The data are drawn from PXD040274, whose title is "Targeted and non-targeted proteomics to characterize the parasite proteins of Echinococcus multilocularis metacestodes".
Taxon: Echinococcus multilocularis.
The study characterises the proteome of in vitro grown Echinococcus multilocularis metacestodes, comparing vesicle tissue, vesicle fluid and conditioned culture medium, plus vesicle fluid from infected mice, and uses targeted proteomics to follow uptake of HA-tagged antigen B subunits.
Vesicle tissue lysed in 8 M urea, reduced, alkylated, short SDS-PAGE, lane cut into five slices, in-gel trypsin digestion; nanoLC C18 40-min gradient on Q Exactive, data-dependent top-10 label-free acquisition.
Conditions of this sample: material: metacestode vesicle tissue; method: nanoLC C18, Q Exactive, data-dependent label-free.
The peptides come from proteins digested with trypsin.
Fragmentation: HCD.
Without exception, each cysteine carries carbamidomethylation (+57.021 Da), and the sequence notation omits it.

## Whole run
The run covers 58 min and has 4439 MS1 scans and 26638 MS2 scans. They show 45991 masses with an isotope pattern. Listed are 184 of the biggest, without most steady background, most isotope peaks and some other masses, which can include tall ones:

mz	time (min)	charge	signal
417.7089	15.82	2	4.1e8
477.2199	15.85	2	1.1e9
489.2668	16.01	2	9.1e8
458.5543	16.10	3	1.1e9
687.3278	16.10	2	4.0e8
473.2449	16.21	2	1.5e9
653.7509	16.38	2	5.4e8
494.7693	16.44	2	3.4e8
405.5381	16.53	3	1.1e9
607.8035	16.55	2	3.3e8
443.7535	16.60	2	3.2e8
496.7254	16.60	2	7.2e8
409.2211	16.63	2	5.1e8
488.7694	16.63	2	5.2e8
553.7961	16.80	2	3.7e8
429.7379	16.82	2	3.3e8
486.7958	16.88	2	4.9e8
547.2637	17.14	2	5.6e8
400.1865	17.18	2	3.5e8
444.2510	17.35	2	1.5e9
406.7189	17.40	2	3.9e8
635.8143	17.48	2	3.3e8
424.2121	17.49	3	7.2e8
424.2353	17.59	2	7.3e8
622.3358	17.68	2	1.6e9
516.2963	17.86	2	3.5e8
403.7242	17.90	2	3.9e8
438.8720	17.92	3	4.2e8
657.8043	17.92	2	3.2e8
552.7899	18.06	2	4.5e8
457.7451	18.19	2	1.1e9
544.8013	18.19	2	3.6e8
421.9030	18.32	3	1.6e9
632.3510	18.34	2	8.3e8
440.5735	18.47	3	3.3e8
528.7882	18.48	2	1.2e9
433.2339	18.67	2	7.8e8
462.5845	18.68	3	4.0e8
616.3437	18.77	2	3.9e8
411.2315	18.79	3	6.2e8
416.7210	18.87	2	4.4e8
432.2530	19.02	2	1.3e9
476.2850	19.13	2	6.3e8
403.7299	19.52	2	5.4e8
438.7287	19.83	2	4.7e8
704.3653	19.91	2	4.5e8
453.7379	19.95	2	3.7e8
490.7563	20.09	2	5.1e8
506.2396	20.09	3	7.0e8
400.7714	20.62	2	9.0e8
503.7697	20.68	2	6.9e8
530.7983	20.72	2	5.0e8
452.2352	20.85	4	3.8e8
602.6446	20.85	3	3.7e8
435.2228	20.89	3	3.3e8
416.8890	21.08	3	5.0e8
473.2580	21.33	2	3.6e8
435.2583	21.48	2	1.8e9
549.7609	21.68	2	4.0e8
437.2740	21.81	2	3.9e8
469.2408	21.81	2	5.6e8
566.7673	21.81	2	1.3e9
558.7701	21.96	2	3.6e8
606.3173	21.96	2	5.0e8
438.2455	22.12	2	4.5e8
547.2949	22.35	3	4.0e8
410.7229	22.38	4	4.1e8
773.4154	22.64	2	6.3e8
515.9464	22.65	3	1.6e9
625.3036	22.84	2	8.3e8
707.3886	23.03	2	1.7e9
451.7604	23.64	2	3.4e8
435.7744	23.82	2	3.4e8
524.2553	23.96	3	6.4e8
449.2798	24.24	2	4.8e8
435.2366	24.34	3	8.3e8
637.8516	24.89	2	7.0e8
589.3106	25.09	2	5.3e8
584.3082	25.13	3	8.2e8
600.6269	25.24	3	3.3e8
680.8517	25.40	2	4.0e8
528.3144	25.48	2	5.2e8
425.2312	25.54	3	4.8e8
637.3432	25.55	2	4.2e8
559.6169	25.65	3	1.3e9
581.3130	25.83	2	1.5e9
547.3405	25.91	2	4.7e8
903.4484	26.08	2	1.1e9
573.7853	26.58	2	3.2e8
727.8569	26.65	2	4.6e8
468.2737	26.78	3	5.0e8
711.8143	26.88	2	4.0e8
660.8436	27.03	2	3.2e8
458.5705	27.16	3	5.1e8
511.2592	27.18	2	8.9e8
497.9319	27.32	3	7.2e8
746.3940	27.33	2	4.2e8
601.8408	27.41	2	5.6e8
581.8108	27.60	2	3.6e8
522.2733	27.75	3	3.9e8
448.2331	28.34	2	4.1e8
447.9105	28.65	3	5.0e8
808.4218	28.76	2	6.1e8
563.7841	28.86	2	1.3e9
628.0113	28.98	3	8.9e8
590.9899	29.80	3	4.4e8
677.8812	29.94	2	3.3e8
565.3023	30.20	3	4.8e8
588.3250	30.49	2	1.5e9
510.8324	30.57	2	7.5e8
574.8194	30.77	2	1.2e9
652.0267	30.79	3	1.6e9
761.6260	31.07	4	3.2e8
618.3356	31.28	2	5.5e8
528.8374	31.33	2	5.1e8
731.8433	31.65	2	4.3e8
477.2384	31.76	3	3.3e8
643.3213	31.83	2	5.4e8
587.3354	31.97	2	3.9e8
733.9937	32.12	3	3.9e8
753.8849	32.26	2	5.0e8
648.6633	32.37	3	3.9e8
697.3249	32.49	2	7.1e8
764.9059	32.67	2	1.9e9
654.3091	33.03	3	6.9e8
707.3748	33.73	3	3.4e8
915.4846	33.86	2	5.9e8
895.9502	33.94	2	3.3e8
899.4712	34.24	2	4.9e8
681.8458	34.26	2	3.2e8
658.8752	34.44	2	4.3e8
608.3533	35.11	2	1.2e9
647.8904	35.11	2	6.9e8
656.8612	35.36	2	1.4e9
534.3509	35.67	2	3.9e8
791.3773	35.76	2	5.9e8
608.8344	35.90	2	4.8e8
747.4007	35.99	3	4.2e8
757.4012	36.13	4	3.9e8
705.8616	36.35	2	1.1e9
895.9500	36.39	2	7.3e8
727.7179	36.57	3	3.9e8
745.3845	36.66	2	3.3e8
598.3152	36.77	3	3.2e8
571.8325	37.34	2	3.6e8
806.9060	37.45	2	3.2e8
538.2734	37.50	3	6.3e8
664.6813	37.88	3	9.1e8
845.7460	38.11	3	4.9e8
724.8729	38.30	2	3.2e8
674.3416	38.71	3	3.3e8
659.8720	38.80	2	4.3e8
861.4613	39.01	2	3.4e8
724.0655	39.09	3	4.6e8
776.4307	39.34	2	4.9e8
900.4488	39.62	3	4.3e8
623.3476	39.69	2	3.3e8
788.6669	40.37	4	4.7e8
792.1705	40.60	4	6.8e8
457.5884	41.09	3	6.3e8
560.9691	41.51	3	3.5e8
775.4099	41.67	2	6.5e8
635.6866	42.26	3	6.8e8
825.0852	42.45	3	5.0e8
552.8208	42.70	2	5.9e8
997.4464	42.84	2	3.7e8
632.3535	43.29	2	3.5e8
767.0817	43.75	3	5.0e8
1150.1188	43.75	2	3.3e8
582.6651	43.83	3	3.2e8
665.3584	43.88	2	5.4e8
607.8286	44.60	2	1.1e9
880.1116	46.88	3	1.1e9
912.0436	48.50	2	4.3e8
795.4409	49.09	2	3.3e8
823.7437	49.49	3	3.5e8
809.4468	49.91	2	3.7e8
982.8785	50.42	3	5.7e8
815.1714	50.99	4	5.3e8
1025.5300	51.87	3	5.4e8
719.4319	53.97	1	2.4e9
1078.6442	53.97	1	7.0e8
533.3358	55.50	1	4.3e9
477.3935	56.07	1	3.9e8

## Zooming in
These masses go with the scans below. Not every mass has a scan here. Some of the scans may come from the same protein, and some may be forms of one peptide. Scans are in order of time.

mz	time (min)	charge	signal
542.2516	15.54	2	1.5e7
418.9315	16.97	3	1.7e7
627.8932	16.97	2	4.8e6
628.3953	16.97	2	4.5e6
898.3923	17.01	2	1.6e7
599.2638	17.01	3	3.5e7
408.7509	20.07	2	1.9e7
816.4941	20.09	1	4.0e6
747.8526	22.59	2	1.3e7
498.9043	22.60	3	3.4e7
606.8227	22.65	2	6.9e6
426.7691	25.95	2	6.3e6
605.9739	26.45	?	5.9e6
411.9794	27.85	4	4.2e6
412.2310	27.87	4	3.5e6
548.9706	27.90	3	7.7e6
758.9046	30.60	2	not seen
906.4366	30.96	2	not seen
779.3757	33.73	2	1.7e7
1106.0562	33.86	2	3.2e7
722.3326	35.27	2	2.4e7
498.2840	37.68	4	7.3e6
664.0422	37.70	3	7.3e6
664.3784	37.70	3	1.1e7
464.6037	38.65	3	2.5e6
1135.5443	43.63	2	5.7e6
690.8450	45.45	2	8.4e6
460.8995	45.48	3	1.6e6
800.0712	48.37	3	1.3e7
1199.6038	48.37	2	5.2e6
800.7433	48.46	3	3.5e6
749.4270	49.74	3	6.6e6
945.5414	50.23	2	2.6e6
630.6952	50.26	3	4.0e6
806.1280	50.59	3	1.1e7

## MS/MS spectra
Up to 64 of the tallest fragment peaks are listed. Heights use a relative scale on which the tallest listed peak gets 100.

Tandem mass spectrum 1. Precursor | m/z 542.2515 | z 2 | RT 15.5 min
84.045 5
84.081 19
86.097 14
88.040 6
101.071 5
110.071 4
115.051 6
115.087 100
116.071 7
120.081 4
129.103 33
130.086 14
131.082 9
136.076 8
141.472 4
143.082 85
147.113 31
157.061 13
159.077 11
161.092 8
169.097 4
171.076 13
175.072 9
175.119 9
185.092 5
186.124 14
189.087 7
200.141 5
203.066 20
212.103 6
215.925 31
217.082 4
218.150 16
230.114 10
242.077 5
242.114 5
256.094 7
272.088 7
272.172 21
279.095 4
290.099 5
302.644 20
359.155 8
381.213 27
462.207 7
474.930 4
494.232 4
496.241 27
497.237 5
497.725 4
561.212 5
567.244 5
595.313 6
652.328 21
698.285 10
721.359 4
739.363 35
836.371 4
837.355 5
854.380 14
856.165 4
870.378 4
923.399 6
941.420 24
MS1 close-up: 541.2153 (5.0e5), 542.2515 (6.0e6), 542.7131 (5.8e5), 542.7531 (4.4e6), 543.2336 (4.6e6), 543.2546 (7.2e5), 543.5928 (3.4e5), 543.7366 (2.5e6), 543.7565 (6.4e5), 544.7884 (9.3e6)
Ions assigned: 115.09 -> a2, 143.08 -> b2, 739.36 -> y7, 129.10 -> y1-H2O, 147.11 -> y1, 381.21 -> y3, 496.24 -> y4, 941.42 -> y9, 652.33 -> y6, 203.07 -> internal SD, 84.08 -> K-NH3 immonium, 218.15 -> y2, 130.09 -> y1-NH3, 159.08 -> internal AS, 230.11 -> b3, 131.08 -> internal AS-CO, 175.07 -> internal SD-CO, 359.16 -> internal DSGV, 136.08 -> Y immonium, 272.09 -> internal SDS-H2O, 462.21 -> y9-H2O^2, 595.31 -> y5, 212.10 -> b3-H2O, 88.04 -> D immonium, 290.10 -> internal SDS, 200.14 -> y2-H2O, 837.36 -> y8-NH3, 721.36 -> y7-H2O, 497.73 -> y10-H2O^2, 836.37 -> y8-H2O
Proposed peptide: AASDSGVDYAK
Certainty: 99%
Not ruled out: none close
Protein: Tryptophan--tRNA ligase, cytoplasmic (EmuJ_000394100, A0A068XWZ2)

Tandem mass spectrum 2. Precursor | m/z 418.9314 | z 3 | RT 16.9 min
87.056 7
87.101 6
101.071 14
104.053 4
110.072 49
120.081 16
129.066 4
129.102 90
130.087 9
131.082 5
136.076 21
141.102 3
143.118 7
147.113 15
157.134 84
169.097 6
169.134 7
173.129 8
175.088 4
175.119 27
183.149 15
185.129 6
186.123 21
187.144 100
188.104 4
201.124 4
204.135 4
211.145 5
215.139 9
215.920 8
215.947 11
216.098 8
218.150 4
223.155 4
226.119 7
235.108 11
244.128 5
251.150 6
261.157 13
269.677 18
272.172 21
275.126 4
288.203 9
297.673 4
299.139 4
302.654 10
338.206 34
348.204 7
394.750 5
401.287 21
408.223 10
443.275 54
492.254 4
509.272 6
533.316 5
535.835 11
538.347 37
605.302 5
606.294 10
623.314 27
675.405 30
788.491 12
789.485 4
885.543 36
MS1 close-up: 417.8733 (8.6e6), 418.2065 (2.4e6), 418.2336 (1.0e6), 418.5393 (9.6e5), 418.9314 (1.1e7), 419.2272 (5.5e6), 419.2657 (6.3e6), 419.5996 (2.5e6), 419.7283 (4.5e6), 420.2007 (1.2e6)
Ions assigned: 157.13 -> a2, 443.28 -> y7^2, 110.07 -> H immonium, 538.35 -> y4, 885.54 -> y7, 338.21 -> y5^2, 675.41 -> y5, 175.12 -> y1, 186.12 -> internal GK, 401.29 -> y3, 269.68 -> y4^2, 183.15 -> internal PL-CO, 788.49 -> y6, 535.84 -> y9^2, 288.20 -> y2, 348.20 -> internal PLH, 251.15 -> internal LH, 185.13 -> b2, 394.75 -> y6^2, 211.15 -> internal PL, 275.13 -> internal HH, 223.16 -> internal LH-CO
Proposed peptide: AIGKPLHHLIR
Certainty: 99%
Not ruled out: none close
Protein: Tryptophan--tRNA ligase, cytoplasmic (EmuJ_000394100, A0A068XWZ2)

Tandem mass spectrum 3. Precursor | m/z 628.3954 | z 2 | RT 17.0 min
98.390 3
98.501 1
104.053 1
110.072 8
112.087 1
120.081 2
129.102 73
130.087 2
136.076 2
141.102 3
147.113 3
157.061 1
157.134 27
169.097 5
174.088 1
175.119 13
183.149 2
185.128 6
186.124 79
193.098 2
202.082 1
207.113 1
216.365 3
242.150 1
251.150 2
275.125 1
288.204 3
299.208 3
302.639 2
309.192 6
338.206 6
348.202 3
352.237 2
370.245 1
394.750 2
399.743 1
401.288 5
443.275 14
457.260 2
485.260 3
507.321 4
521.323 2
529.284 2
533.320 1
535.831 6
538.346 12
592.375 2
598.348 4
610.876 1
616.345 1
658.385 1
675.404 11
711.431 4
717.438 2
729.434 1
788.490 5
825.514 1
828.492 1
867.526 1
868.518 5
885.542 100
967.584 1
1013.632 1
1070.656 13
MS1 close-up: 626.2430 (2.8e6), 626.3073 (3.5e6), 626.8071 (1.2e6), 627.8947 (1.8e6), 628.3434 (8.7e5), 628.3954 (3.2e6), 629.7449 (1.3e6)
Ions assigned: 885.54 -> y7, 186.12 -> internal GK, 157.13 -> a2, 443.28 -> y7^2, 1070.66 -> y9, 175.12 -> y1, 538.35 -> y4, 675.40 -> y5, 110.07 -> H immonium, 185.13 -> b2, 535.83 -> y9^2, 338.21 -> y5^2, 868.52 -> y7-NH3, 788.49 -> y6, 401.29 -> y3, 598.35 -> internal PLHHL, 711.43 -> internal PLHHLI, 507.32 -> y8^2, 288.20 -> y2, 348.20 -> internal PLH, 485.26 -> internal PLHH, 299.21 -> internal IGK, 251.15 -> internal LH, 521.32 -> y4-NH3, 592.38 -> y10^2, 352.24 -> b4-H2O, 394.75 -> y6^2, 717.44 -> b7, 242.15 -> b3, 1013.63 -> y8, 112.09 -> R-NH3 immonium, 275.13 -> internal HH, 658.39 -> y5-NH3, 370.25 -> b4, 967.58 -> b9
Proposed peptide: AIGKPLHHLIR via the M+1 peak
Certainty: 99%
Not ruled out: none close
Protein: Tryptophan--tRNA ligase, cytoplasmic (EmuJ_000394100, A0A068XWZ2)

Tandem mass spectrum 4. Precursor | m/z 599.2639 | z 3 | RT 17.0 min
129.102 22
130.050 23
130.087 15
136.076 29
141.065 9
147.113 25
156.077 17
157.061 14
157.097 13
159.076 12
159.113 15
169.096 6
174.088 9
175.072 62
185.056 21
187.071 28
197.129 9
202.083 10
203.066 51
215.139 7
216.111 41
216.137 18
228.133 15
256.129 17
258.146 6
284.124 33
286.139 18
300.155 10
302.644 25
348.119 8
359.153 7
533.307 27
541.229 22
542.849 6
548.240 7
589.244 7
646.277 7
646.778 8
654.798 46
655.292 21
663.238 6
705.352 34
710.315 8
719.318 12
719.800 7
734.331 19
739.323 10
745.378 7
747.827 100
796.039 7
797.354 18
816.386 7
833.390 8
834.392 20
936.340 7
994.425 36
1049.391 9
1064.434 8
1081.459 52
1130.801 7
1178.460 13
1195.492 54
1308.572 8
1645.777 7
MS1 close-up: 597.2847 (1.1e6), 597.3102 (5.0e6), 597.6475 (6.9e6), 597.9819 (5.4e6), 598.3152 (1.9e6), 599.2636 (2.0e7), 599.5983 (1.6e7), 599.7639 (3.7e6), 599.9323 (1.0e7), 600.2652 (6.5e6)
Ions assigned: 747.83 -> y13^2, 175.07 -> a2, 1195.49 -> y10, 1081.46 -> y9, 203.07 -> b2, 654.80 -> y11^2, 994.43 -> y8, 705.35 -> y6, 284.12 -> b3-H2O, 187.07 -> internal GE, 533.31 -> y4, 147.11 -> y1, 129.10 -> y1-H2O, 541.23 -> y9^2, 185.06 -> b2-H2O, 834.39 -> y7, 286.14 -> internal VGE, 797.35 -> y14^2, 130.09 -> y1-NH3, 228.13 -> internal IN, 1178.46 -> y10-NH3, 157.10 -> internal VG, 719.32 -> y12^2, 159.08 -> internal GE-CO, 739.32 -> y13-NH3^2, 300.16 -> internal GEI, 202.08 -> internal NS, 174.09 -> internal NS-CO, 1308.57 -> y11, 710.32 -> y12-H2O^2, 1064.43 -> y9-NH3, 646.78 -> y11-NH3^2 13C, 589.24 -> y10-H2O^2, 816.39 -> y7-H2O, 359.15 -> b4, 646.28 -> y11-NH3^2, 258.15 -> y2-H2O
Proposed peptide: DSVGEINSCEGDRTEK
Certainty: 99%
Not ruled out: none close
Protein: Tryptophan--tRNA ligase, cytoplasmic (EmuJ_000394100, A0A068XWZ2)

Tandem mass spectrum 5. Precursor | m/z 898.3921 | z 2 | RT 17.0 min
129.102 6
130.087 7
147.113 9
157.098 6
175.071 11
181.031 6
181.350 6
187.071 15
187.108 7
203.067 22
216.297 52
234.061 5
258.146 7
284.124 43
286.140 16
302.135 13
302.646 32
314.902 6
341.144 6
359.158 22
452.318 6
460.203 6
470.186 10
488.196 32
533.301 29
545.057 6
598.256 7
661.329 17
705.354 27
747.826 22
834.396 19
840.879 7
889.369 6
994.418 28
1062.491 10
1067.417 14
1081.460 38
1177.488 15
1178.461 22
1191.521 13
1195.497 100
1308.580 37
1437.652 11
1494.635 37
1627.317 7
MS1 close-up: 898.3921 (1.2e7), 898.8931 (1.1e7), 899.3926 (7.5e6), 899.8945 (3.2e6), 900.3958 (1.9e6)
The same neutral mass as scan 4, at another charge and at about the same time. The peaks in common include that scan's y4, y6, y7, y8, y9, y10, y11 and y13^2.
Ions assigned: 1195.50 -> y10, 284.12 -> b3-H2O, 1081.46 -> y9, 1308.58 -> y11, 1494.64 -> y13, 488.20 -> b5, 533.30 -> y4, 994.42 -> y8, 705.35 -> y6, 1178.46 -> y10-NH3, 203.07 -> b2, 359.16 -> b4, 747.83 -> y13^2, 834.40 -> y7, 286.14 -> internal VGE, 187.07 -> internal GE, 1177.49 -> y10-H2O, 302.14 -> b3, 1437.65 -> y12, 175.07 -> a2, 470.19 -> b5-H2O, 147.11 -> y1, 130.09 -> y1-NH3, 187.11 -> internal SV, 258.15 -> y2-H2O, 840.88 -> y15^2, 598.26 -> y10^2, 341.14 -> b4-H2O, 460.20 -> a5, 129.10 -> y1-H2O, 157.10 -> internal VG
Proposed peptide: DSVGEINSCEGDRTEK
Certainty: 99%
Not ruled out: none close
Protein: Tryptophan--tRNA ligase, cytoplasmic (EmuJ_000394100, A0A068XWZ2)

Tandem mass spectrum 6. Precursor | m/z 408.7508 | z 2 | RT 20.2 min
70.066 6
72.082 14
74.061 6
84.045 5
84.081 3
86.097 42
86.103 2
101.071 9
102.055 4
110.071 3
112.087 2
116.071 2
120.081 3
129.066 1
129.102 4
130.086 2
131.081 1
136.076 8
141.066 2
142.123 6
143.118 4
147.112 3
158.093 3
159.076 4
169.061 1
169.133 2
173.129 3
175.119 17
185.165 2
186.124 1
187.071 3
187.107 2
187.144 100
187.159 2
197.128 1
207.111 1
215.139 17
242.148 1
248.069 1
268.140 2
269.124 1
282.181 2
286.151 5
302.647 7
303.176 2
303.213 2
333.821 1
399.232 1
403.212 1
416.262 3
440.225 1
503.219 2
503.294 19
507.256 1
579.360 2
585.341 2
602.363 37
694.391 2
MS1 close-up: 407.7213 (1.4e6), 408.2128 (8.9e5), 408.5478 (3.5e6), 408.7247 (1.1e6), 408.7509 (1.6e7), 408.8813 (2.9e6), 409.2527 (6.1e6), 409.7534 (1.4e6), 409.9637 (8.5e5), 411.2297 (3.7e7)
Ions assigned: 187.14 -> a2, 86.10 -> L/I immonium, 602.36 -> y5, 503.29 -> y4, 175.12 -> y1, 215.14 -> b2, 72.08 -> V immonium, 101.07 -> Q immonium, 74.06 -> a1, 84.05 -> Q-NH3 immonium, 286.15 -> y2-NH3, 416.26 -> y3, 158.09 -> y1-NH3, 112.09 -> R-NH3 immonium, 187.11 -> internal VS, 585.34 -> y5-NH3, 303.18 -> y2, 242.15 -> internal IQ, 197.13 -> b2-H2O, 399.23 -> y3-NH3
Proposed peptide: TIVSIQR
Certainty: 99%
Not ruled out: none close
Protein: Tryptophan--tRNA ligase, cytoplasmic (EmuJ_000394100, A0A068XWZ2)

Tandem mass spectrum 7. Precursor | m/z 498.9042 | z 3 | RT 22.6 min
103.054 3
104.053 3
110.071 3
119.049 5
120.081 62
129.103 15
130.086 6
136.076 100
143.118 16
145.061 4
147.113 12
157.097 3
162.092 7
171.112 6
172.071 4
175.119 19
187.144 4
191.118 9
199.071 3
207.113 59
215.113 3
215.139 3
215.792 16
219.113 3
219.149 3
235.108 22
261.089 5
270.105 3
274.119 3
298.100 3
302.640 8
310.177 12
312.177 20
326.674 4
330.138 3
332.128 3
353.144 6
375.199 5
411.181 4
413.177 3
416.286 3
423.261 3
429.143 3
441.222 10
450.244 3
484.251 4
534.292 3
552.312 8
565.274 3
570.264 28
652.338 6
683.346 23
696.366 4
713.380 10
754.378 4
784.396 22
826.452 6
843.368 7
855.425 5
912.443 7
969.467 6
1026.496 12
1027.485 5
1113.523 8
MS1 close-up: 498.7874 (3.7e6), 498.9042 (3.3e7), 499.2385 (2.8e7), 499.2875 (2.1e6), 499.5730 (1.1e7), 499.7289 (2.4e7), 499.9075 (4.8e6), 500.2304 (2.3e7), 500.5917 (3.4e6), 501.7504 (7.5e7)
Ions assigned: 136.08 -> Y immonium, 120.08 -> F immonium, 207.11 -> a2, 570.26 -> y4, 683.35 -> y5, 784.40 -> y6, 235.11 -> b2, 312.18 -> y2, 175.12 -> y1, 1026.50 -> y10, 441.22 -> y3, 191.12 -> internal AF-CO, 1113.52 -> y11, 912.44 -> y8, 969.47 -> y9, 855.43 -> y7, 187.14 -> internal TI-CO, 172.07 -> internal GGG, 145.06 -> internal SG, 219.11 -> internal AF, 215.14 -> internal TI, 110.07 -> H immonium
Proposed peptide: YAFSGGGATIEEHR
Certainty: 99%
Not ruled out: none close
Protein: Tryptophan--tRNA ligase, cytoplasmic (EmuJ_000394100, A0A068XWZ2)

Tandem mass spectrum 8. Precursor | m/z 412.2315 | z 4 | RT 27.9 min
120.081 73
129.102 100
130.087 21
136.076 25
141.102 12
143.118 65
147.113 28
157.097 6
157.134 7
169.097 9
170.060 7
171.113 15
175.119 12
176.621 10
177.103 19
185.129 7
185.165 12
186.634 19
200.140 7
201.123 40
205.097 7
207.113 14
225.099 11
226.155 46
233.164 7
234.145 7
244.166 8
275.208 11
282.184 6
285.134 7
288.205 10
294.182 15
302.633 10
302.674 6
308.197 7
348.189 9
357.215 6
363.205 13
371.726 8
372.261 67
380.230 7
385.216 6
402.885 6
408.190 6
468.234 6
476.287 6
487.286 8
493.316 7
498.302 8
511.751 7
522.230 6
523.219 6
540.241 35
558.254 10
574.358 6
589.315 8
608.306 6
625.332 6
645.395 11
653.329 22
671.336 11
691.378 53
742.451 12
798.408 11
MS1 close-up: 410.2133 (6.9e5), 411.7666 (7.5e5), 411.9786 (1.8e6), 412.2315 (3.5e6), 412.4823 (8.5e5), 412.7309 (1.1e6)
Ions assigned: 129.10 -> y1-H2O, 120.08 -> F immonium, 372.26 -> y3, 691.38 -> y6, 540.24 -> b5-H2O, 147.11 -> y1, 653.33 -> b6-H2O, 130.09 -> y1-NH3, 186.63 -> y3^2, 671.34 -> b6, 275.21 -> y2, 558.25 -> b5, 487.29 -> y4, 357.22 -> internal KDI
Proposed peptide: ENAKDIIAVGFDPKK via the M+1 peak
Certainty: 99%
Not ruled out: none close
Protein: Tryptophan--tRNA ligase, cytoplasmic (EmuJ_000394100, A0A068XWZ2)

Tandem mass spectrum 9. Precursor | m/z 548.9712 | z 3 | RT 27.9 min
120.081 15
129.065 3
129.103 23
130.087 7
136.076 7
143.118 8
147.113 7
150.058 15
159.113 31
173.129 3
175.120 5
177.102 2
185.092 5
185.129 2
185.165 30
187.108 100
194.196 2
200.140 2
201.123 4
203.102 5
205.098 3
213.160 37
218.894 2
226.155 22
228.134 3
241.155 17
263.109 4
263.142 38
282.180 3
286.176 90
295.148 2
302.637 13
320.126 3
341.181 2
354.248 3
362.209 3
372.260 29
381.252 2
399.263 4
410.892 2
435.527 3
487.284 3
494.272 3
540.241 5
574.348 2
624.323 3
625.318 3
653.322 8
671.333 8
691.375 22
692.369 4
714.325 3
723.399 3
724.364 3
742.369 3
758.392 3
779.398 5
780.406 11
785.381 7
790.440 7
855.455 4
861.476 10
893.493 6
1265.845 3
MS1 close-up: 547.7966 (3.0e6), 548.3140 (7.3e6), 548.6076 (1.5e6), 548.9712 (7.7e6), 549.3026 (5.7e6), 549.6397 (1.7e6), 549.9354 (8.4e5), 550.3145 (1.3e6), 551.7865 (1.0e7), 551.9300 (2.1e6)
Ions assigned: 372.26 -> y3, 129.10 -> y1-H2O, 691.38 -> y6, 120.08 -> F immonium, 861.48 -> y8, 671.33 -> b6, 653.32 -> b6-H2O, 130.09 -> y1-NH3, 790.44 -> y7, 147.11 -> y1, 540.24 -> b5-H2O, 855.46 -> b8, 354.25 -> y3-H2O, 487.28 -> y4
Proposed peptide: ENAKDIIAVGFDPKK
Certainty: 98%
Not ruled out: none close
Protein: Tryptophan--tRNA ligase, cytoplasmic (EmuJ_000394100, A0A068XWZ2)

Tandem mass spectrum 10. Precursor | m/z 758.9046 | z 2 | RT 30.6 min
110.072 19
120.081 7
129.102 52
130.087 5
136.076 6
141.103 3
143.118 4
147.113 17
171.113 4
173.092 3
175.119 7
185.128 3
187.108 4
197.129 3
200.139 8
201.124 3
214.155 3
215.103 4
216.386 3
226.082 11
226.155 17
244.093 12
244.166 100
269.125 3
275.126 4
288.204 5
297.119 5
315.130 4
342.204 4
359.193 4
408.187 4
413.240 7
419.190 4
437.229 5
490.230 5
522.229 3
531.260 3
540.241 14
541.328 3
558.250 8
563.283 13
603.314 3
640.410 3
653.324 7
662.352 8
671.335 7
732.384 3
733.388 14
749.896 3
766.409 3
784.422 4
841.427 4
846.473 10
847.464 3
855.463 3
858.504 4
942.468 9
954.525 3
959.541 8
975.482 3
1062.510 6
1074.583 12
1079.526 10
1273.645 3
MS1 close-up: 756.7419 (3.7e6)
Against scan 9, this peptide measures about 128.10 Da lighter. Recurring here: that scan's b6, b8 and y1. Shifted by that mass: scan 9's y3 to 244.17 (y2 here), y4 to 359.19 (y3 here), y6 to 563.28 (y5 here), y7 to 662.35 (y6 here), y8 to 733.39 (y7 here).
Ions assigned: 244.17 -> y2, 129.10 -> y1-H2O, 147.11 -> y1, 226.16 -> y2-H2O, 540.24 -> b5-H2O, 733.39 -> y7, 563.28 -> y5, 1074.58 -> y10, 244.09 -> b2, 226.08 -> b2-H2O, 846.47 -> y8, 558.25 -> b5, 200.14 -> internal AK, 662.35 -> y6, 120.08 -> F immonium, 653.32 -> b6-H2O, 671.34 -> b6, 413.24 -> internal DIIA, 130.09 -> y1-NH3, 297.12 -> b3-H2O, 419.19 -> internal VGFD, 143.12 -> internal AV-CO, 342.20 -> internal DII, 359.19 -> y3, 171.11 -> internal AV, 784.42 -> b7, 315.13 -> b3, 1273.65 -> b12, 185.13 -> internal IA, 749.90 -> parent-H2O^2, 855.46 -> b8, 766.41 -> b7-H2O, 954.53 -> b9
Proposed peptide: ENAKDIIAVGFDPK
Certainty: 99%
Not ruled out: none close
Protein: Tryptophan--tRNA ligase, cytoplasmic (EmuJ_000394100, A0A068XWZ2)

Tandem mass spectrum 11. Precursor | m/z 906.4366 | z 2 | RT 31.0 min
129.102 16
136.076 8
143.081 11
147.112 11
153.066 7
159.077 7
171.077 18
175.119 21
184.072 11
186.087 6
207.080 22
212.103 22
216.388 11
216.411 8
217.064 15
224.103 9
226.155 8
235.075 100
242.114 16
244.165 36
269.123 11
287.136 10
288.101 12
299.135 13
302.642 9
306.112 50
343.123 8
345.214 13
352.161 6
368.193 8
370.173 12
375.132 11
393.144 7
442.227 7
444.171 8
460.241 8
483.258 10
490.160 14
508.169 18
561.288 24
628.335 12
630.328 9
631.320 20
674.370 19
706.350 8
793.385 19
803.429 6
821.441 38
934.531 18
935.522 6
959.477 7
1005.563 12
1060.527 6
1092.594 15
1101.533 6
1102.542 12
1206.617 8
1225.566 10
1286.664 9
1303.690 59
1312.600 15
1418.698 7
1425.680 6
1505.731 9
Ions assigned: 235.08 -> b2, 1303.69 -> y12, 306.11 -> b3, 821.44 -> y7, 244.17 -> y2, 561.29 -> y5, 212.10 -> internal PN, 207.08 -> a2, 674.37 -> y6, 934.53 -> y8, 508.17 -> b5, 171.08 -> b2-CH4SO, 242.11 -> b3-CH4SO, 129.10 -> y1-H2O, 217.06 -> b2-H2O, 1092.59 -> y10, 490.16 -> b5-H2O, 299.14 -> internal PNS, 345.21 -> y3, 370.17 -> internal PNSA, 288.10 -> b3-H2O, 1005.56 -> y9, 147.11 -> y1, 375.13 -> b4-H2O, 483.26 -> internal PNSAI, 1286.66 -> y12-NH3, 630.33 -> internal PNSAIF, 226.16 -> y2-H2O, 444.17 -> b5-CH4SO, 460.24 -> y4, 159.08 -> internal SA, 393.14 -> b4, 442.23 -> y4-H2O, 803.43 -> y7-H2O
Proposed peptide: M(+15.99)SASDPNSAIFLTDTPK via the M+1 peak
Certainty: 99%
Not ruled out: none close
Protein: Tryptophan--tRNA ligase, cytoplasmic (EmuJ_000394100, A0A068XWZ2)

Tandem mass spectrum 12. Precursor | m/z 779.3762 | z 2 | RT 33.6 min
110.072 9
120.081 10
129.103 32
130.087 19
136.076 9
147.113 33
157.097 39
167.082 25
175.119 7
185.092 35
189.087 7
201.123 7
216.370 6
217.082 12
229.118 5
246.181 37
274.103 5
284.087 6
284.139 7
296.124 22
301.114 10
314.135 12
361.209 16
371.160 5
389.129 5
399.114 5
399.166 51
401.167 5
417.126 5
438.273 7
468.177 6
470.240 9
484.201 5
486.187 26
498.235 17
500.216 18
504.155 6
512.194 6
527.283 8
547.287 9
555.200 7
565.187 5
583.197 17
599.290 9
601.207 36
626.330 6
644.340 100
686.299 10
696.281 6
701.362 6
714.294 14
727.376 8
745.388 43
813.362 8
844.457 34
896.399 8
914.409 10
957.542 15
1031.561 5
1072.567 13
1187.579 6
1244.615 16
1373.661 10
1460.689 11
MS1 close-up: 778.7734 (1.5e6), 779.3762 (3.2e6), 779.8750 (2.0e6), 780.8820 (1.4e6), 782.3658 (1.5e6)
Ions assigned: 644.34 -> y5, 399.17 -> internal PWD, 745.39 -> y6, 157.10 -> a2, 246.18 -> y2, 601.21 -> b6, 185.09 -> b2, 844.46 -> y7, 147.11 -> y1, 129.10 -> y1-H2O, 486.19 -> b5, 167.08 -> b2-H2O, 296.12 -> b3-H2O, 130.09 -> y1-NH3, 500.22 -> internal TPWD, 583.20 -> b6-H2O, 498.24 -> internal PWDV, 361.21 -> y3, 1244.62 -> y11, 957.54 -> y8, 714.29 -> b7, 1072.57 -> y9, 314.14 -> b3, 217.08 -> internal SE, 1460.69 -> y13, 686.30 -> a7, 1373.66 -> y12, 914.41 -> b9, 547.29 -> y4, 896.40 -> b9-H2O, 813.36 -> b8, 727.38 -> y6-H2O, 189.09 -> internal SE-CO, 201.12 -> internal VT, 284.14 -> internal PW, 626.33 -> y5-H2O, 696.28 -> b7-H2O, 468.18 -> b5-H2O, 274.10 -> internal SEG, 401.17 -> internal GDDI, 417.13 -> internal EGDD, 371.16 -> b4, 389.13 -> internal SEGD, 229.12 -> internal DI
Proposed peptide: PSEGDDIVTPWDVK
Certainty: 99%
Not ruled out: none close
Protein: Tryptophan--tRNA ligase, cytoplasmic (EmuJ_000394100, A0A068XWZ2)

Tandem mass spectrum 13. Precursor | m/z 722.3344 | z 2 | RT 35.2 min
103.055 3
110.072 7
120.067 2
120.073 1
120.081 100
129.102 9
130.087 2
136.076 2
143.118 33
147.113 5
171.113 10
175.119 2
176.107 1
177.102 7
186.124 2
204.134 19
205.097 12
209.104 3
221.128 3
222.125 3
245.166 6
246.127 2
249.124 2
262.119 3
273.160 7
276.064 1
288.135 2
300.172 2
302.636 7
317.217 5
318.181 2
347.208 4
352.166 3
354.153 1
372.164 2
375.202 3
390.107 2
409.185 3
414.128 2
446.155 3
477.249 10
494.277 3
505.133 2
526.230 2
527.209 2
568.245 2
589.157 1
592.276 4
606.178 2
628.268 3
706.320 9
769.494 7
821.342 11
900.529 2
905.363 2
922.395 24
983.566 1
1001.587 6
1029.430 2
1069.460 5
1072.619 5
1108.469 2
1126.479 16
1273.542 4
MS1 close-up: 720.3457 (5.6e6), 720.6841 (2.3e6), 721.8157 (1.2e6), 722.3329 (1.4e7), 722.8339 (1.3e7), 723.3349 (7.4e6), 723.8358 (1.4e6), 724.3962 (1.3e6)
Ions assigned: 120.08 -> F immonium, 143.12 -> a2, 922.40 -> y8, 204.13 -> y2, 1126.48 -> y10, 205.10 -> internal FG, 821.34 -> y7, 171.11 -> b2, 477.25 -> y4, 706.32 -> y6, 129.10 -> y1-H2O, 177.10 -> internal FG-CO, 1069.46 -> y9, 317.22 -> y3, 147.11 -> y1, 1273.54 -> y11, 347.21 -> a4, 592.28 -> y5, 352.17 -> internal FGF, 446.16 -> internal TDND, 375.20 -> b4, 628.27 -> y11-H2O^2, 221.13 -> internal FT-CO, 249.12 -> internal FT, 318.18 -> b3, 130.09 -> y1-NH3, 186.12 -> y2-H2O, 300.17 -> b3-H2O, 526.23 -> y9-H2O^2, 905.36 -> y8-NH3, 390.11 -> internal NDC, 505.13 -> internal DNDC, 1108.47 -> y10-H2O, 276.06 -> internal DC
Proposed peptide: GIFGFTDNDCIGK
Certainty: 99%
Not ruled out: none close
Protein: Tryptophan--tRNA ligase, cytoplasmic (EmuJ_000394100, A0A068XWZ2)

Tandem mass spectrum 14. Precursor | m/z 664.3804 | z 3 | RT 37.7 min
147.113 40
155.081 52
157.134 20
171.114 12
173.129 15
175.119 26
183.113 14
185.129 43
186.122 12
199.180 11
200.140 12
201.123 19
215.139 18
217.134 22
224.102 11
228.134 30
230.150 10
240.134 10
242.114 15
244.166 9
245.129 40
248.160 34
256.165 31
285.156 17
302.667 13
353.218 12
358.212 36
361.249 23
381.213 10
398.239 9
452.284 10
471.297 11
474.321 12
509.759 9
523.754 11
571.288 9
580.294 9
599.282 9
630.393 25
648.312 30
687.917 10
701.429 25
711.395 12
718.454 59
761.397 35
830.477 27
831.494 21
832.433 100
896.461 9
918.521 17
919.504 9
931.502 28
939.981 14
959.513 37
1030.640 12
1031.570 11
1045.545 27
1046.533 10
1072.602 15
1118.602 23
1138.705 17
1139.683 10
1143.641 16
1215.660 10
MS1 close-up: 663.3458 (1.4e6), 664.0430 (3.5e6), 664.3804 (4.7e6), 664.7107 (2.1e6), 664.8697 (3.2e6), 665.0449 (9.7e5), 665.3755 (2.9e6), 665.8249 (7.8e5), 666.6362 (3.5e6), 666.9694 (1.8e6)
Ions assigned: 718.45 -> y6, 155.08 -> b2, 147.11 -> y1, 358.21 -> internal IPF, 248.16 -> y2, 701.43 -> y6-NH3, 361.25 -> y3, 831.49 -> y15^2, 918.52 -> y17^2, 1138.71 -> y10, 242.11 -> b3, 474.32 -> y4, 523.75 -> b11^2, 224.10 -> b3-H2O, 471.30 -> internal LIPF, 687.92 -> y12^2, 230.15 -> y2-H2O, 571.29 -> b12-H2O^2, 580.29 -> b12^2
Proposed peptide: GPSSSSLHVGHLIPFILTK via the M+1 peak
Certainty: 99%
Not ruled out: none close
Protein: Tryptophan--tRNA ligase, cytoplasmic (EmuJ_000394100, A0A068XWZ2)

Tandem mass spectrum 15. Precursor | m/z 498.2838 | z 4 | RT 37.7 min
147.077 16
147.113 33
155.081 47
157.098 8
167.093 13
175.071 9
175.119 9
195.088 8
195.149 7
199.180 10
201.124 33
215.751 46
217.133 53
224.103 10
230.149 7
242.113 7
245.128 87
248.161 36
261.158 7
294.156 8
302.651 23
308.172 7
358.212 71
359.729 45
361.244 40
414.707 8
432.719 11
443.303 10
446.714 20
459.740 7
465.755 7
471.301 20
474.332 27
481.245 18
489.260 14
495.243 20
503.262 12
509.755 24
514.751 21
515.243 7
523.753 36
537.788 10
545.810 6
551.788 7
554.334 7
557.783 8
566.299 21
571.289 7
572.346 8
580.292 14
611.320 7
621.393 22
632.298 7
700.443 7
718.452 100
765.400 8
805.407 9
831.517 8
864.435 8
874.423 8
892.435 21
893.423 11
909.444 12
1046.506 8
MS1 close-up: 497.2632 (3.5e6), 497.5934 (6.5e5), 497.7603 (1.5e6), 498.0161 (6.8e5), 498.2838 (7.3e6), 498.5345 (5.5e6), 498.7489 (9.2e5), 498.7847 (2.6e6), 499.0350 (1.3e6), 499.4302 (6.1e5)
Ions assigned: 718.45 -> y6, 358.21 -> internal IPF, 155.08 -> b2, 359.73 -> y6^2, 361.24 -> y3, 523.75 -> b11^2, 248.16 -> y2, 147.11 -> y1, 474.33 -> y4, 621.39 -> y5, 514.75 -> b11-H2O^2, 580.29 -> b12^2, 909.44 -> b10, 224.10 -> b3-H2O, 572.35 -> internal PFILT, 294.16 -> internal HVG, 1046.51 -> b11, 700.44 -> y6-H2O, 571.29 -> b12-H2O^2, 242.11 -> b3, 308.17 -> internal GHL, 230.15 -> y2-H2O
Proposed peptide: GPSSSSLHVGHLIPFILTK
Certainty: 99%
Not ruled out: none close
Protein: Tryptophan--tRNA ligase, cytoplasmic (EmuJ_000394100, A0A068XWZ2)

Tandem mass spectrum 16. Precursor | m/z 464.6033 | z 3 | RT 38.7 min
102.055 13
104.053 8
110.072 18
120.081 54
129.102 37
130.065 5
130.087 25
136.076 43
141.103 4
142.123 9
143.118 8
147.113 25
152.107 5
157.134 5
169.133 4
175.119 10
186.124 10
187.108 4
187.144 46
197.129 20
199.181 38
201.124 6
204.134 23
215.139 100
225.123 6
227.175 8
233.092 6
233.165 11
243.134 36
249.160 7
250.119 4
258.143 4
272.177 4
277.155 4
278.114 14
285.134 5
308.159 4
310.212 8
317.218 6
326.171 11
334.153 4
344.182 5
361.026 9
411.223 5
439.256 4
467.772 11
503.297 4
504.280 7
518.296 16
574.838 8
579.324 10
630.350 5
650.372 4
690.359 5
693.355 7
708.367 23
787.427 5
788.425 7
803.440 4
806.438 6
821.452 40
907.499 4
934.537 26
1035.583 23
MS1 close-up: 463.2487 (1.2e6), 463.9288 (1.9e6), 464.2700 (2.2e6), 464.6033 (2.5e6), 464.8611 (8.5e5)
Ions assigned: 215.14 -> a2, 120.08 -> F immonium, 821.45 -> y6, 199.18 -> internal LL-CO, 129.10 -> y1-H2O, 243.13 -> b2, 934.54 -> y7, 130.09 -> y1-NH3, 147.11 -> y1, 1035.58 -> y8, 708.37 -> y5, 518.30 -> y8^2, 102.06 -> E immonium, 467.77 -> y7^2, 326.17 -> internal ELT-H2O, 579.32 -> y4, 227.18 -> internal LL, 574.84 -> y9^2, 225.12 -> b2-H2O, 344.18 -> internal ELT, 630.35 -> y10-H2O^2, 690.36 -> y5-H2O, 258.14 -> y2-H2O, 803.44 -> y6-H2O, 439.26 -> b4-H2O
Proposed peptide: IELTLLERFEK via the M+1 peak
Certainty: 99%
Not ruled out: none close
Protein: Tryptophan--tRNA ligase, cytoplasmic (EmuJ_000394100, A0A068XWZ2)

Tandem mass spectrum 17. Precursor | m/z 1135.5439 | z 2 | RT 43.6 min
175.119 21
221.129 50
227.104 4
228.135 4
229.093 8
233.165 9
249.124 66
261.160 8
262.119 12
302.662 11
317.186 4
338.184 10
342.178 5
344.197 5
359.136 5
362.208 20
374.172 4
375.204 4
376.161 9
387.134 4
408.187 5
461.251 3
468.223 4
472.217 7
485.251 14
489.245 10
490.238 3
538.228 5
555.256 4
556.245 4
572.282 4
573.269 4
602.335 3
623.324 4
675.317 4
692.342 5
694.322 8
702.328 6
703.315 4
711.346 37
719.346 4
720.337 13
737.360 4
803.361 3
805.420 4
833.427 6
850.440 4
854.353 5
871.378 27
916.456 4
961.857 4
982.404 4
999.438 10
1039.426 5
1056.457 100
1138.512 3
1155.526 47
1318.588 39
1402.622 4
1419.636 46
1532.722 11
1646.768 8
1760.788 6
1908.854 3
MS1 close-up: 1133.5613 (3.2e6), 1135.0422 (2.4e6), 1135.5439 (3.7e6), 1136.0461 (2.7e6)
Ions assigned: 1056.46 -> y8, 249.12 -> b2, 221.13 -> a2, 1155.53 -> y9, 1419.64 -> y11, 1318.59 -> y10, 711.35 -> y5, 871.38 -> y6, 175.12 -> y1, 362.21 -> b3, 485.25 -> y3, 720.34 -> b6-NH3, 262.12 -> internal FN, 1532.72 -> y12, 338.18 -> y2, 999.44 -> y7, 489.25 -> internal IFNN, 376.16 -> internal FNN, 233.17 -> internal FI-CO, 261.16 -> internal FI, 694.32 -> y5-NH3, 229.09 -> internal NN, 1646.77 -> y13, 833.43 -> b7-NH3, 1039.43 -> y8-NH3, 342.18 -> internal NNL, 344.20 -> b3-H2O, 854.35 -> y6-NH3, 387.13 -> internal CPE, 737.36 -> b6, 1402.62 -> y11-NH3, 623.32 -> b5, 375.20 -> internal IFN, 850.44 -> b7, 374.17 -> internal PEF, 719.35 -> b6-H2O, 227.10 -> internal PE, 468.22 -> y3-NH3, 982.40 -> y7-NH3, 228.14 -> internal NL
Proposed peptide: TFIFNNLTYVGQCPEFYR via the M+1 peak
Certainty: 99%
Not ruled out: none close
Protein: Tryptophan--tRNA ligase, cytoplasmic (EmuJ_000394100, A0A068XWZ2)

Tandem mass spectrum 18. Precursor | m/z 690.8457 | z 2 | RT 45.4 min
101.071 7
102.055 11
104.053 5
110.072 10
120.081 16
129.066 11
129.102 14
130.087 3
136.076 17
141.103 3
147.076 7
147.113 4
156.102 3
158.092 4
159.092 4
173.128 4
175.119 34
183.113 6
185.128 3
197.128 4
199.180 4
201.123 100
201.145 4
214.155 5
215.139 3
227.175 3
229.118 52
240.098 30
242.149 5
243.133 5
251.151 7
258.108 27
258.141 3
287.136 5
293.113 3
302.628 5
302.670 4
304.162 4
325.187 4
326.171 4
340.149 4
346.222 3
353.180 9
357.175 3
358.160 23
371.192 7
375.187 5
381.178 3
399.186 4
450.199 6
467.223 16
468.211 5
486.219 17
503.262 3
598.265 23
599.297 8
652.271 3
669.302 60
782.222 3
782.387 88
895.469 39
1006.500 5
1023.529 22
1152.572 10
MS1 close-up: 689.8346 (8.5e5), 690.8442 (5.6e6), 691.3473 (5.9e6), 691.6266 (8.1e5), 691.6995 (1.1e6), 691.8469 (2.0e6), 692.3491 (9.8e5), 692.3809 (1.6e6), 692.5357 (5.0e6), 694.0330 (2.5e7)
Ions assigned: 201.12 -> a2, 782.39 -> y6, 669.30 -> y5, 229.12 -> b2, 895.47 -> y7, 175.12 -> y1, 240.10 -> internal EQ-H2O, 258.11 -> internal EQ, 358.16 -> b3, 598.27 -> y4, 1023.53 -> y8, 136.08 -> Y immonium, 486.22 -> b4, 467.22 -> y3, 102.06 -> E immonium, 1152.57 -> y9, 353.18 -> internal LEQ-H2O, 599.30 -> b5, 101.07 -> Q immonium, 371.19 -> internal LEQ, 450.20 -> y3-NH3, 1006.50 -> y8-NH3, 287.14 -> y2-NH3, 214.16 -> internal QI-CO, 242.15 -> internal QI, 104.05 -> M immonium, 468.21 -> b4-H2O, 243.13 -> internal LE, 199.18 -> internal IL-CO, 340.15 -> b3-H2O, 304.16 -> y2, 158.09 -> y1-NH3, 293.11 -> internal YE, 652.27 -> y5-NH3, 503.26 -> y8-H2O^2, 227.18 -> internal IL, 215.14 -> internal LE-CO, 185.13 -> internal LA
Proposed peptide: DLEQILAMYER
Certainty: 99%
Not ruled out: none close
Protein: Tryptophan--tRNA ligase, cytoplasmic (EmuJ_000394100, A0A068XWZ2)

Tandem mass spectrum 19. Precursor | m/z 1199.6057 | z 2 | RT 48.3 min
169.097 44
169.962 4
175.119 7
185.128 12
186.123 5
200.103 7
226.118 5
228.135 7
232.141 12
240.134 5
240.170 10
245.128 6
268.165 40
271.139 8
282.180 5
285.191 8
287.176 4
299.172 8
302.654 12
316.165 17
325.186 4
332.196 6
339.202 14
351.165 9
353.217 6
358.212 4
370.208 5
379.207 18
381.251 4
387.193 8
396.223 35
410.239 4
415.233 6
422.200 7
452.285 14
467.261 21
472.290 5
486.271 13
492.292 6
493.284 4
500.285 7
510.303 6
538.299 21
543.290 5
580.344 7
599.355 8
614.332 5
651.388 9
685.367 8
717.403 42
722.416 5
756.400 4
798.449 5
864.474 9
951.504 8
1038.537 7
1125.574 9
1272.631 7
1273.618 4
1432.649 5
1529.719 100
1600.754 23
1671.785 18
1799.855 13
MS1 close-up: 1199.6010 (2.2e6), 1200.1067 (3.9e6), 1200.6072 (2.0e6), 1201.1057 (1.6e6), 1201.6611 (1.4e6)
Ions assigned: 1529.72 -> y13, 169.10 -> internal PA, 717.40 -> y6, 268.17 -> internal PAV, 396.22 -> internal PAVQ, 1600.75 -> y14, 467.26 -> internal PAVQA, 538.30 -> internal PAVQAA, 1671.79 -> y15, 379.21 -> y3, 316.17 -> internal AFP, 339.20 -> internal PQI, 486.27 -> internal FPQI, 1799.86 -> y16, 232.14 -> y2, 185.13 -> b2, 1125.57 -> y10, 864.47 -> y7, 299.17 -> internal AVQ, 271.14 -> internal QAA, 599.36 -> b6, 951.50 -> y8, 228.14 -> internal VQ, 500.29 -> b5, 1038.54 -> y9, 200.10 -> internal QA, 175.12 -> y1, 1272.63 -> y11, 415.23 -> internal FPAV, 492.29 -> y4, 245.13 -> internal FP, 332.20 -> b3, 543.29 -> internal PQIFG, 370.21 -> internal AVQA, 226.12 -> internal PQ, 472.29 -> a5, 798.45 -> b8, 240.13 -> internal AAP
Proposed peptide: IAFPAVQAAPCFSSSFPQIFGR
Certainty: 99%
Not ruled out: none close
Protein: Tryptophan--tRNA ligase, cytoplasmic (EmuJ_000394100, A0A068XWZ2)

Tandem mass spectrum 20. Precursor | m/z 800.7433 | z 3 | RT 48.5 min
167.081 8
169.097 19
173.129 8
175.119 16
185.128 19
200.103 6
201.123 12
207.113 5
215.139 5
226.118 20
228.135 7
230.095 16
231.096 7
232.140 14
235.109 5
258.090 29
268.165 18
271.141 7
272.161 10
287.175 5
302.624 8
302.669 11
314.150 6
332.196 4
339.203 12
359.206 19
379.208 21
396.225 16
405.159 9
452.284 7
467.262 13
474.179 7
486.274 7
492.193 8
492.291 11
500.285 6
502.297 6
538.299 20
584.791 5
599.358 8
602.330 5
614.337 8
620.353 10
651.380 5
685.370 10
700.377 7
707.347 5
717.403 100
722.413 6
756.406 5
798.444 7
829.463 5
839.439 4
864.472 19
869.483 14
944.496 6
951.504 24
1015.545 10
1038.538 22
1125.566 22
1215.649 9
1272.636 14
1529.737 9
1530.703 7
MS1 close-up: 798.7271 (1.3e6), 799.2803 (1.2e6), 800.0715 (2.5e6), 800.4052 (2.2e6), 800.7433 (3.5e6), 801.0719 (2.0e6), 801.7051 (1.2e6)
Ions assigned: 717.40 -> y6, 258.09 -> internal PC, 951.50 -> y8, 1125.57 -> y10, 1038.54 -> y9, 379.21 -> y3, 226.12 -> internal PQ, 538.30 -> internal PAVQAA, 864.47 -> y7, 185.13 -> b2, 169.10 -> internal PA, 359.21 -> y6^2, 268.17 -> internal PAV, 396.23 -> internal PAVQ, 175.12 -> y1, 230.10 -> internal PC-CO, 1272.64 -> y11, 232.14 -> y2, 869.48 -> b9, 467.26 -> internal PAVQA, 339.20 -> internal PQI, 492.29 -> y4, 620.35 -> y5, 405.16 -> internal PCF, 599.36 -> b6, 492.19 -> internal PCFS, 486.27 -> internal FPQI, 271.14 -> internal QAA, 798.44 -> b8, 700.38 -> y6-NH3, 228.14 -> internal VQ, 500.29 -> b5, 200.10 -> internal QA, 207.11 -> internal FS-CO, 235.11 -> internal FS, 332.20 -> b3
Proposed peptide: IAFPAVQAAPCFSSSFPQIFGR via the M+2 peak
Certainty: 99%
Not ruled out: none close
Protein: Tryptophan--tRNA ligase, cytoplasmic (EmuJ_000394100, A0A068XWZ2)

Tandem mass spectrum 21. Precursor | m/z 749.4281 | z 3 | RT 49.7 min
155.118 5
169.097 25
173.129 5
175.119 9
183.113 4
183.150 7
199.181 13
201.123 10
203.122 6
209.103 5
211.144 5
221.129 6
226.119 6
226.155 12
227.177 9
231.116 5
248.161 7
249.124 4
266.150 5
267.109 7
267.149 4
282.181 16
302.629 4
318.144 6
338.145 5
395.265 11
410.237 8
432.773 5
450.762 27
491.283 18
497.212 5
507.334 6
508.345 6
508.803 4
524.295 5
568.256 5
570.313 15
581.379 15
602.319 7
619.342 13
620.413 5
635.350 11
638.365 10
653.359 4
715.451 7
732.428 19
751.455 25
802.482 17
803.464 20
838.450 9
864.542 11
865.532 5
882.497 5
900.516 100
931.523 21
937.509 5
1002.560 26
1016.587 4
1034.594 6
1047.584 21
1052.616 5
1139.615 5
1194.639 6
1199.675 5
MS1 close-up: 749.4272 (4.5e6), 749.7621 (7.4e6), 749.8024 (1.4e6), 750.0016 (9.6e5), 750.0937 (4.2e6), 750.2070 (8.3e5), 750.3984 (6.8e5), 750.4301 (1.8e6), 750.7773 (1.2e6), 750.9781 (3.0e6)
Ions assigned: 900.52 -> y9, 450.76 -> y9^2, 751.46 -> b7, 169.10 -> internal PA, 1047.58 -> y10, 803.46 -> y8, 732.43 -> y7, 491.28 -> y5, 282.18 -> internal PAL, 619.34 -> y6, 199.18 -> internal LL-CO, 226.16 -> internal PK, 864.54 -> b8, 395.27 -> internal PALL, 638.37 -> b6, 201.12 -> internal LS, 227.18 -> internal LL, 410.24 -> internal PALQ, 248.16 -> y2, 602.32 -> y6-NH3, 221.13 -> internal TF-CO, 524.30 -> y10^2, 882.50 -> y9-H2O, 620.41 -> internal PKPALL, 1052.62 -> b10, 432.77 -> b8^2, 173.13 -> internal LS-CO, 249.12 -> internal TF, 183.11 -> internal LS-H2O
Proposed peptide: MPKPALLLSTFFPALQGSVTK
Certainty: 99%
Not ruled out: none close
Protein: Tryptophan--tRNA ligase, cytoplasmic (EmuJ_000394100, A0A068XWZ2)

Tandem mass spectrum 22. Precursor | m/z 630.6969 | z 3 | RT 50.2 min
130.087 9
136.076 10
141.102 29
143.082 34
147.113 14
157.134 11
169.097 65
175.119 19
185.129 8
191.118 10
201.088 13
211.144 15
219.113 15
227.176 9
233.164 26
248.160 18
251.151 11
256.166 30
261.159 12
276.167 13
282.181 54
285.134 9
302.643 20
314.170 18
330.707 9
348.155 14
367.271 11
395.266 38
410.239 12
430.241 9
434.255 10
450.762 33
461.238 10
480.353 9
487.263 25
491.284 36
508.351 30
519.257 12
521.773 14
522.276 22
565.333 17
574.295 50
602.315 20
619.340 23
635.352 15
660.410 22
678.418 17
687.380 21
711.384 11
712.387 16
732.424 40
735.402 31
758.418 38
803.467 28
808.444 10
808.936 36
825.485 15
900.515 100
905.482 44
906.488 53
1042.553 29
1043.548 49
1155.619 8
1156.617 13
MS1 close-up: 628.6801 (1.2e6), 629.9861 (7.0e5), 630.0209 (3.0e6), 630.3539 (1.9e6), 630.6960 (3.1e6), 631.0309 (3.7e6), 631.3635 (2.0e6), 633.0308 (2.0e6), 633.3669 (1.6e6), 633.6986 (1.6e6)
Relative to scan 21, this peptide measures about 356.19 Da lighter. The peaks in common include scan 21's y2, y5, y6, y7, y8, y9 and y9^2. Moved by the same mass: that scan's b7 to 395.27 (b4 here), b8 to 508.35 (b5 here).
Ions assigned: 900.52 -> y9, 169.10 -> b2, 282.18 -> b3, 732.42 -> y7, 395.27 -> b4, 491.28 -> y5, 450.76 -> y9^2, 508.35 -> b5, 141.10 -> a2, 803.47 -> y8, 619.34 -> y6, 602.32 -> y6-NH3, 248.16 -> y2, 678.42 -> b7-H2O, 825.49 -> b8-H2O, 147.11 -> y1, 410.24 -> internal PALQ, 367.27 -> a4, 480.35 -> a5, 130.09 -> y1-NH3
Proposed peptide: PALLLSTFFPALQGSVTK
Certainty: 99%
Not ruled out: none close
Protein: Tryptophan--tRNA ligase, cytoplasmic (EmuJ_000394100, A0A068XWZ2)

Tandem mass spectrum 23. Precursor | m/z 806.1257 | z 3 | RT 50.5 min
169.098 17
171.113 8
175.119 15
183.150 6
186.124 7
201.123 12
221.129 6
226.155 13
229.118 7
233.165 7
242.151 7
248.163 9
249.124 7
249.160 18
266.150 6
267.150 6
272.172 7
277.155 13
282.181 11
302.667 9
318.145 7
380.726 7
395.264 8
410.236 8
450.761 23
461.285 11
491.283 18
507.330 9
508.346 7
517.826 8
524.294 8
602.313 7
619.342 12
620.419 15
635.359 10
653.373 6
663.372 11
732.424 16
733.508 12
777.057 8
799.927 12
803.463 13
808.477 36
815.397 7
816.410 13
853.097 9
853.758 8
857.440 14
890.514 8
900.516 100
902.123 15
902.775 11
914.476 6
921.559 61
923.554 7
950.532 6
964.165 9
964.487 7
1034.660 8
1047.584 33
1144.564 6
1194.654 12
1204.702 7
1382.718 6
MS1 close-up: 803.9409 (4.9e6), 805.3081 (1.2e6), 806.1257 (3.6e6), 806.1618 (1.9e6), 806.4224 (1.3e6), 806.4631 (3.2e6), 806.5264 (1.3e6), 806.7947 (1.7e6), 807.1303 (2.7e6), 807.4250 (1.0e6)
Relative to scan 21, this peptide measures about 170.09 Da heavier. Recurring here: that scan's y5, y6, y7, y8, y9, y9^2, y10 and y10^2. Shifted by that mass, divided by the ion's charge: that scan's b6 to 808.48 (b8 here), b7 to 921.56 (b9 here), b8^2 to 517.83 (b10^2 here).
Ions assigned: 900.52 -> y9, 921.56 -> b9, 808.48 -> b8, 1047.58 -> y10, 450.76 -> y9^2, 491.28 -> y5, 169.10 -> internal PA, 732.42 -> y7, 226.16 -> internal PK, 803.46 -> y8, 201.12 -> internal LS, 1194.65 -> y11, 619.34 -> y6, 282.18 -> internal PAL, 461.29 -> b9^2, 507.33 -> internal PKPAL, 248.16 -> y2, 171.11 -> b2, 517.83 -> b10^2, 890.51 -> b17-H2O^2, 395.26 -> internal PALL, 524.29 -> y10^2, 508.35 -> internal PALLL, 242.15 -> internal LQ, 602.31 -> y6-NH3, 249.12 -> internal TF, 221.13 -> internal TF-CO
Proposed peptide: LGMPKPALLLSTFFPALQGSVTK
Certainty: 99%
Not ruled out: none close
Protein: Tryptophan--tRNA ligase, cytoplasmic (EmuJ_000394100, A0A068XWZ2)

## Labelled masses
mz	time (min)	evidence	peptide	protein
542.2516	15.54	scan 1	AASDSGVDYAK	Tryptophan--tRNA ligase, cytoplasmic (A0A068XWZ2)
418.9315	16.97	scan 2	AIGKPLHHLIR	Tryptophan--tRNA ligase, cytoplasmic (A0A068XWZ2)
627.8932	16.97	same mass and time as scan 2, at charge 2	AIGKPLHHLIR	Tryptophan--tRNA ligase, cytoplasmic (A0A068XWZ2)
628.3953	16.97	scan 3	AIGKPLHHLIR via the M+1 peak	Tryptophan--tRNA ligase, cytoplasmic (A0A068XWZ2)
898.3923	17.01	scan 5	DSVGEINSCEGDRTEK	Tryptophan--tRNA ligase, cytoplasmic (A0A068XWZ2)
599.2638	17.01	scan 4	DSVGEINSCEGDRTEK	Tryptophan--tRNA ligase, cytoplasmic (A0A068XWZ2)
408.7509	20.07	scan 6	TIVSIQR	Tryptophan--tRNA ligase, cytoplasmic (A0A068XWZ2)
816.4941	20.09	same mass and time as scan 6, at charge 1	TIVSIQR	Tryptophan--tRNA ligase, cytoplasmic (A0A068XWZ2)
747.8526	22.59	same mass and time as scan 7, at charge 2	YAFSGGGATIEEHR	Tryptophan--tRNA ligase, cytoplasmic (A0A068XWZ2)
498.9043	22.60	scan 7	YAFSGGGATIEEHR	Tryptophan--tRNA ligase, cytoplasmic (A0A068XWZ2)
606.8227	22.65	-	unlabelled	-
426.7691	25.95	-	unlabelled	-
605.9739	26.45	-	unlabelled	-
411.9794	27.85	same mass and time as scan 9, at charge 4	ENAKDIIAVGFDPKK	Tryptophan--tRNA ligase, cytoplasmic (A0A068XWZ2)
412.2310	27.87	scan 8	ENAKDIIAVGFDPKK via the M+1 peak	Tryptophan--tRNA ligase, cytoplasmic (A0A068XWZ2)
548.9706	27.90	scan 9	ENAKDIIAVGFDPKK	Tryptophan--tRNA ligase, cytoplasmic (A0A068XWZ2)
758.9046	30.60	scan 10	ENAKDIIAVGFDPK	Tryptophan--tRNA ligase, cytoplasmic (A0A068XWZ2)
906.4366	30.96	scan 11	M(+15.99)SASDPNSAIFLTDTPK via the M+1 peak	Tryptophan--tRNA ligase, cytoplasmic (A0A068XWZ2)
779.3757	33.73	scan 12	PSEGDDIVTPWDVK	Tryptophan--tRNA ligase, cytoplasmic (A0A068XWZ2)
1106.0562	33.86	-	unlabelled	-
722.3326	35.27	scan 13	GIFGFTDNDCIGK	Tryptophan--tRNA ligase, cytoplasmic (A0A068XWZ2)
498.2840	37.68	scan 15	GPSSSSLHVGHLIPFILTK	Tryptophan--tRNA ligase, cytoplasmic (A0A068XWZ2)
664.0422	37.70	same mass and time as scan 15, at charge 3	GPSSSSLHVGHLIPFILTK	Tryptophan--tRNA ligase, cytoplasmic (A0A068XWZ2)
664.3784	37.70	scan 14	GPSSSSLHVGHLIPFILTK via the M+1 peak	Tryptophan--tRNA ligase, cytoplasmic (A0A068XWZ2)
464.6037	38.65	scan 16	IELTLLERFEK via the M+1 peak	Tryptophan--tRNA ligase, cytoplasmic (A0A068XWZ2)
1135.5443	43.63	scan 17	TFIFNNLTYVGQCPEFYR via the M+1 peak	Tryptophan--tRNA ligase, cytoplasmic (A0A068XWZ2)
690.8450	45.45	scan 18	DLEQILAMYER	Tryptophan--tRNA ligase, cytoplasmic (A0A068XWZ2)
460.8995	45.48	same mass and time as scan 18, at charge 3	DLEQILAMYER	Tryptophan--tRNA ligase, cytoplasmic (A0A068XWZ2)
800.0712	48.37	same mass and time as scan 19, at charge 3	IAFPAVQAAPCFSSSFPQIFGR	Tryptophan--tRNA ligase, cytoplasmic (A0A068XWZ2)
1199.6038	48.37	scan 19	IAFPAVQAAPCFSSSFPQIFGR	Tryptophan--tRNA ligase, cytoplasmic (A0A068XWZ2)
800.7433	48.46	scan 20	IAFPAVQAAPCFSSSFPQIFGR via the M+2 peak	Tryptophan--tRNA ligase, cytoplasmic (A0A068XWZ2)
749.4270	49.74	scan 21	MPKPALLLSTFFPALQGSVTK	Tryptophan--tRNA ligase, cytoplasmic (A0A068XWZ2)
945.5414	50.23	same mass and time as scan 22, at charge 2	PALLLSTFFPALQGSVTK	Tryptophan--tRNA ligase, cytoplasmic (A0A068XWZ2)
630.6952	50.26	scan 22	PALLLSTFFPALQGSVTK	Tryptophan--tRNA ligase, cytoplasmic (A0A068XWZ2)
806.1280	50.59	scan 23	LGMPKPALLLSTFFPALQGSVTK	Tryptophan--tRNA ligase, cytoplasmic (A0A068XWZ2)

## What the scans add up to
- Scans 1, 2, 3, 4, 5, 6, 7, 8, 9, 10, 11, 12, 13, 14, 15, 16, 17, 18, 19, 20, 21, 22 and 23: 18 peptides of Tryptophan--tRNA ligase, cytoplasmic (EmuJ_000394100, A0A068XWZ2). These scans cover residues 2-26, 36-57, 66-76, 87-105, 141-180, 189-239, 271-310 and 319-332 of its 412 residues.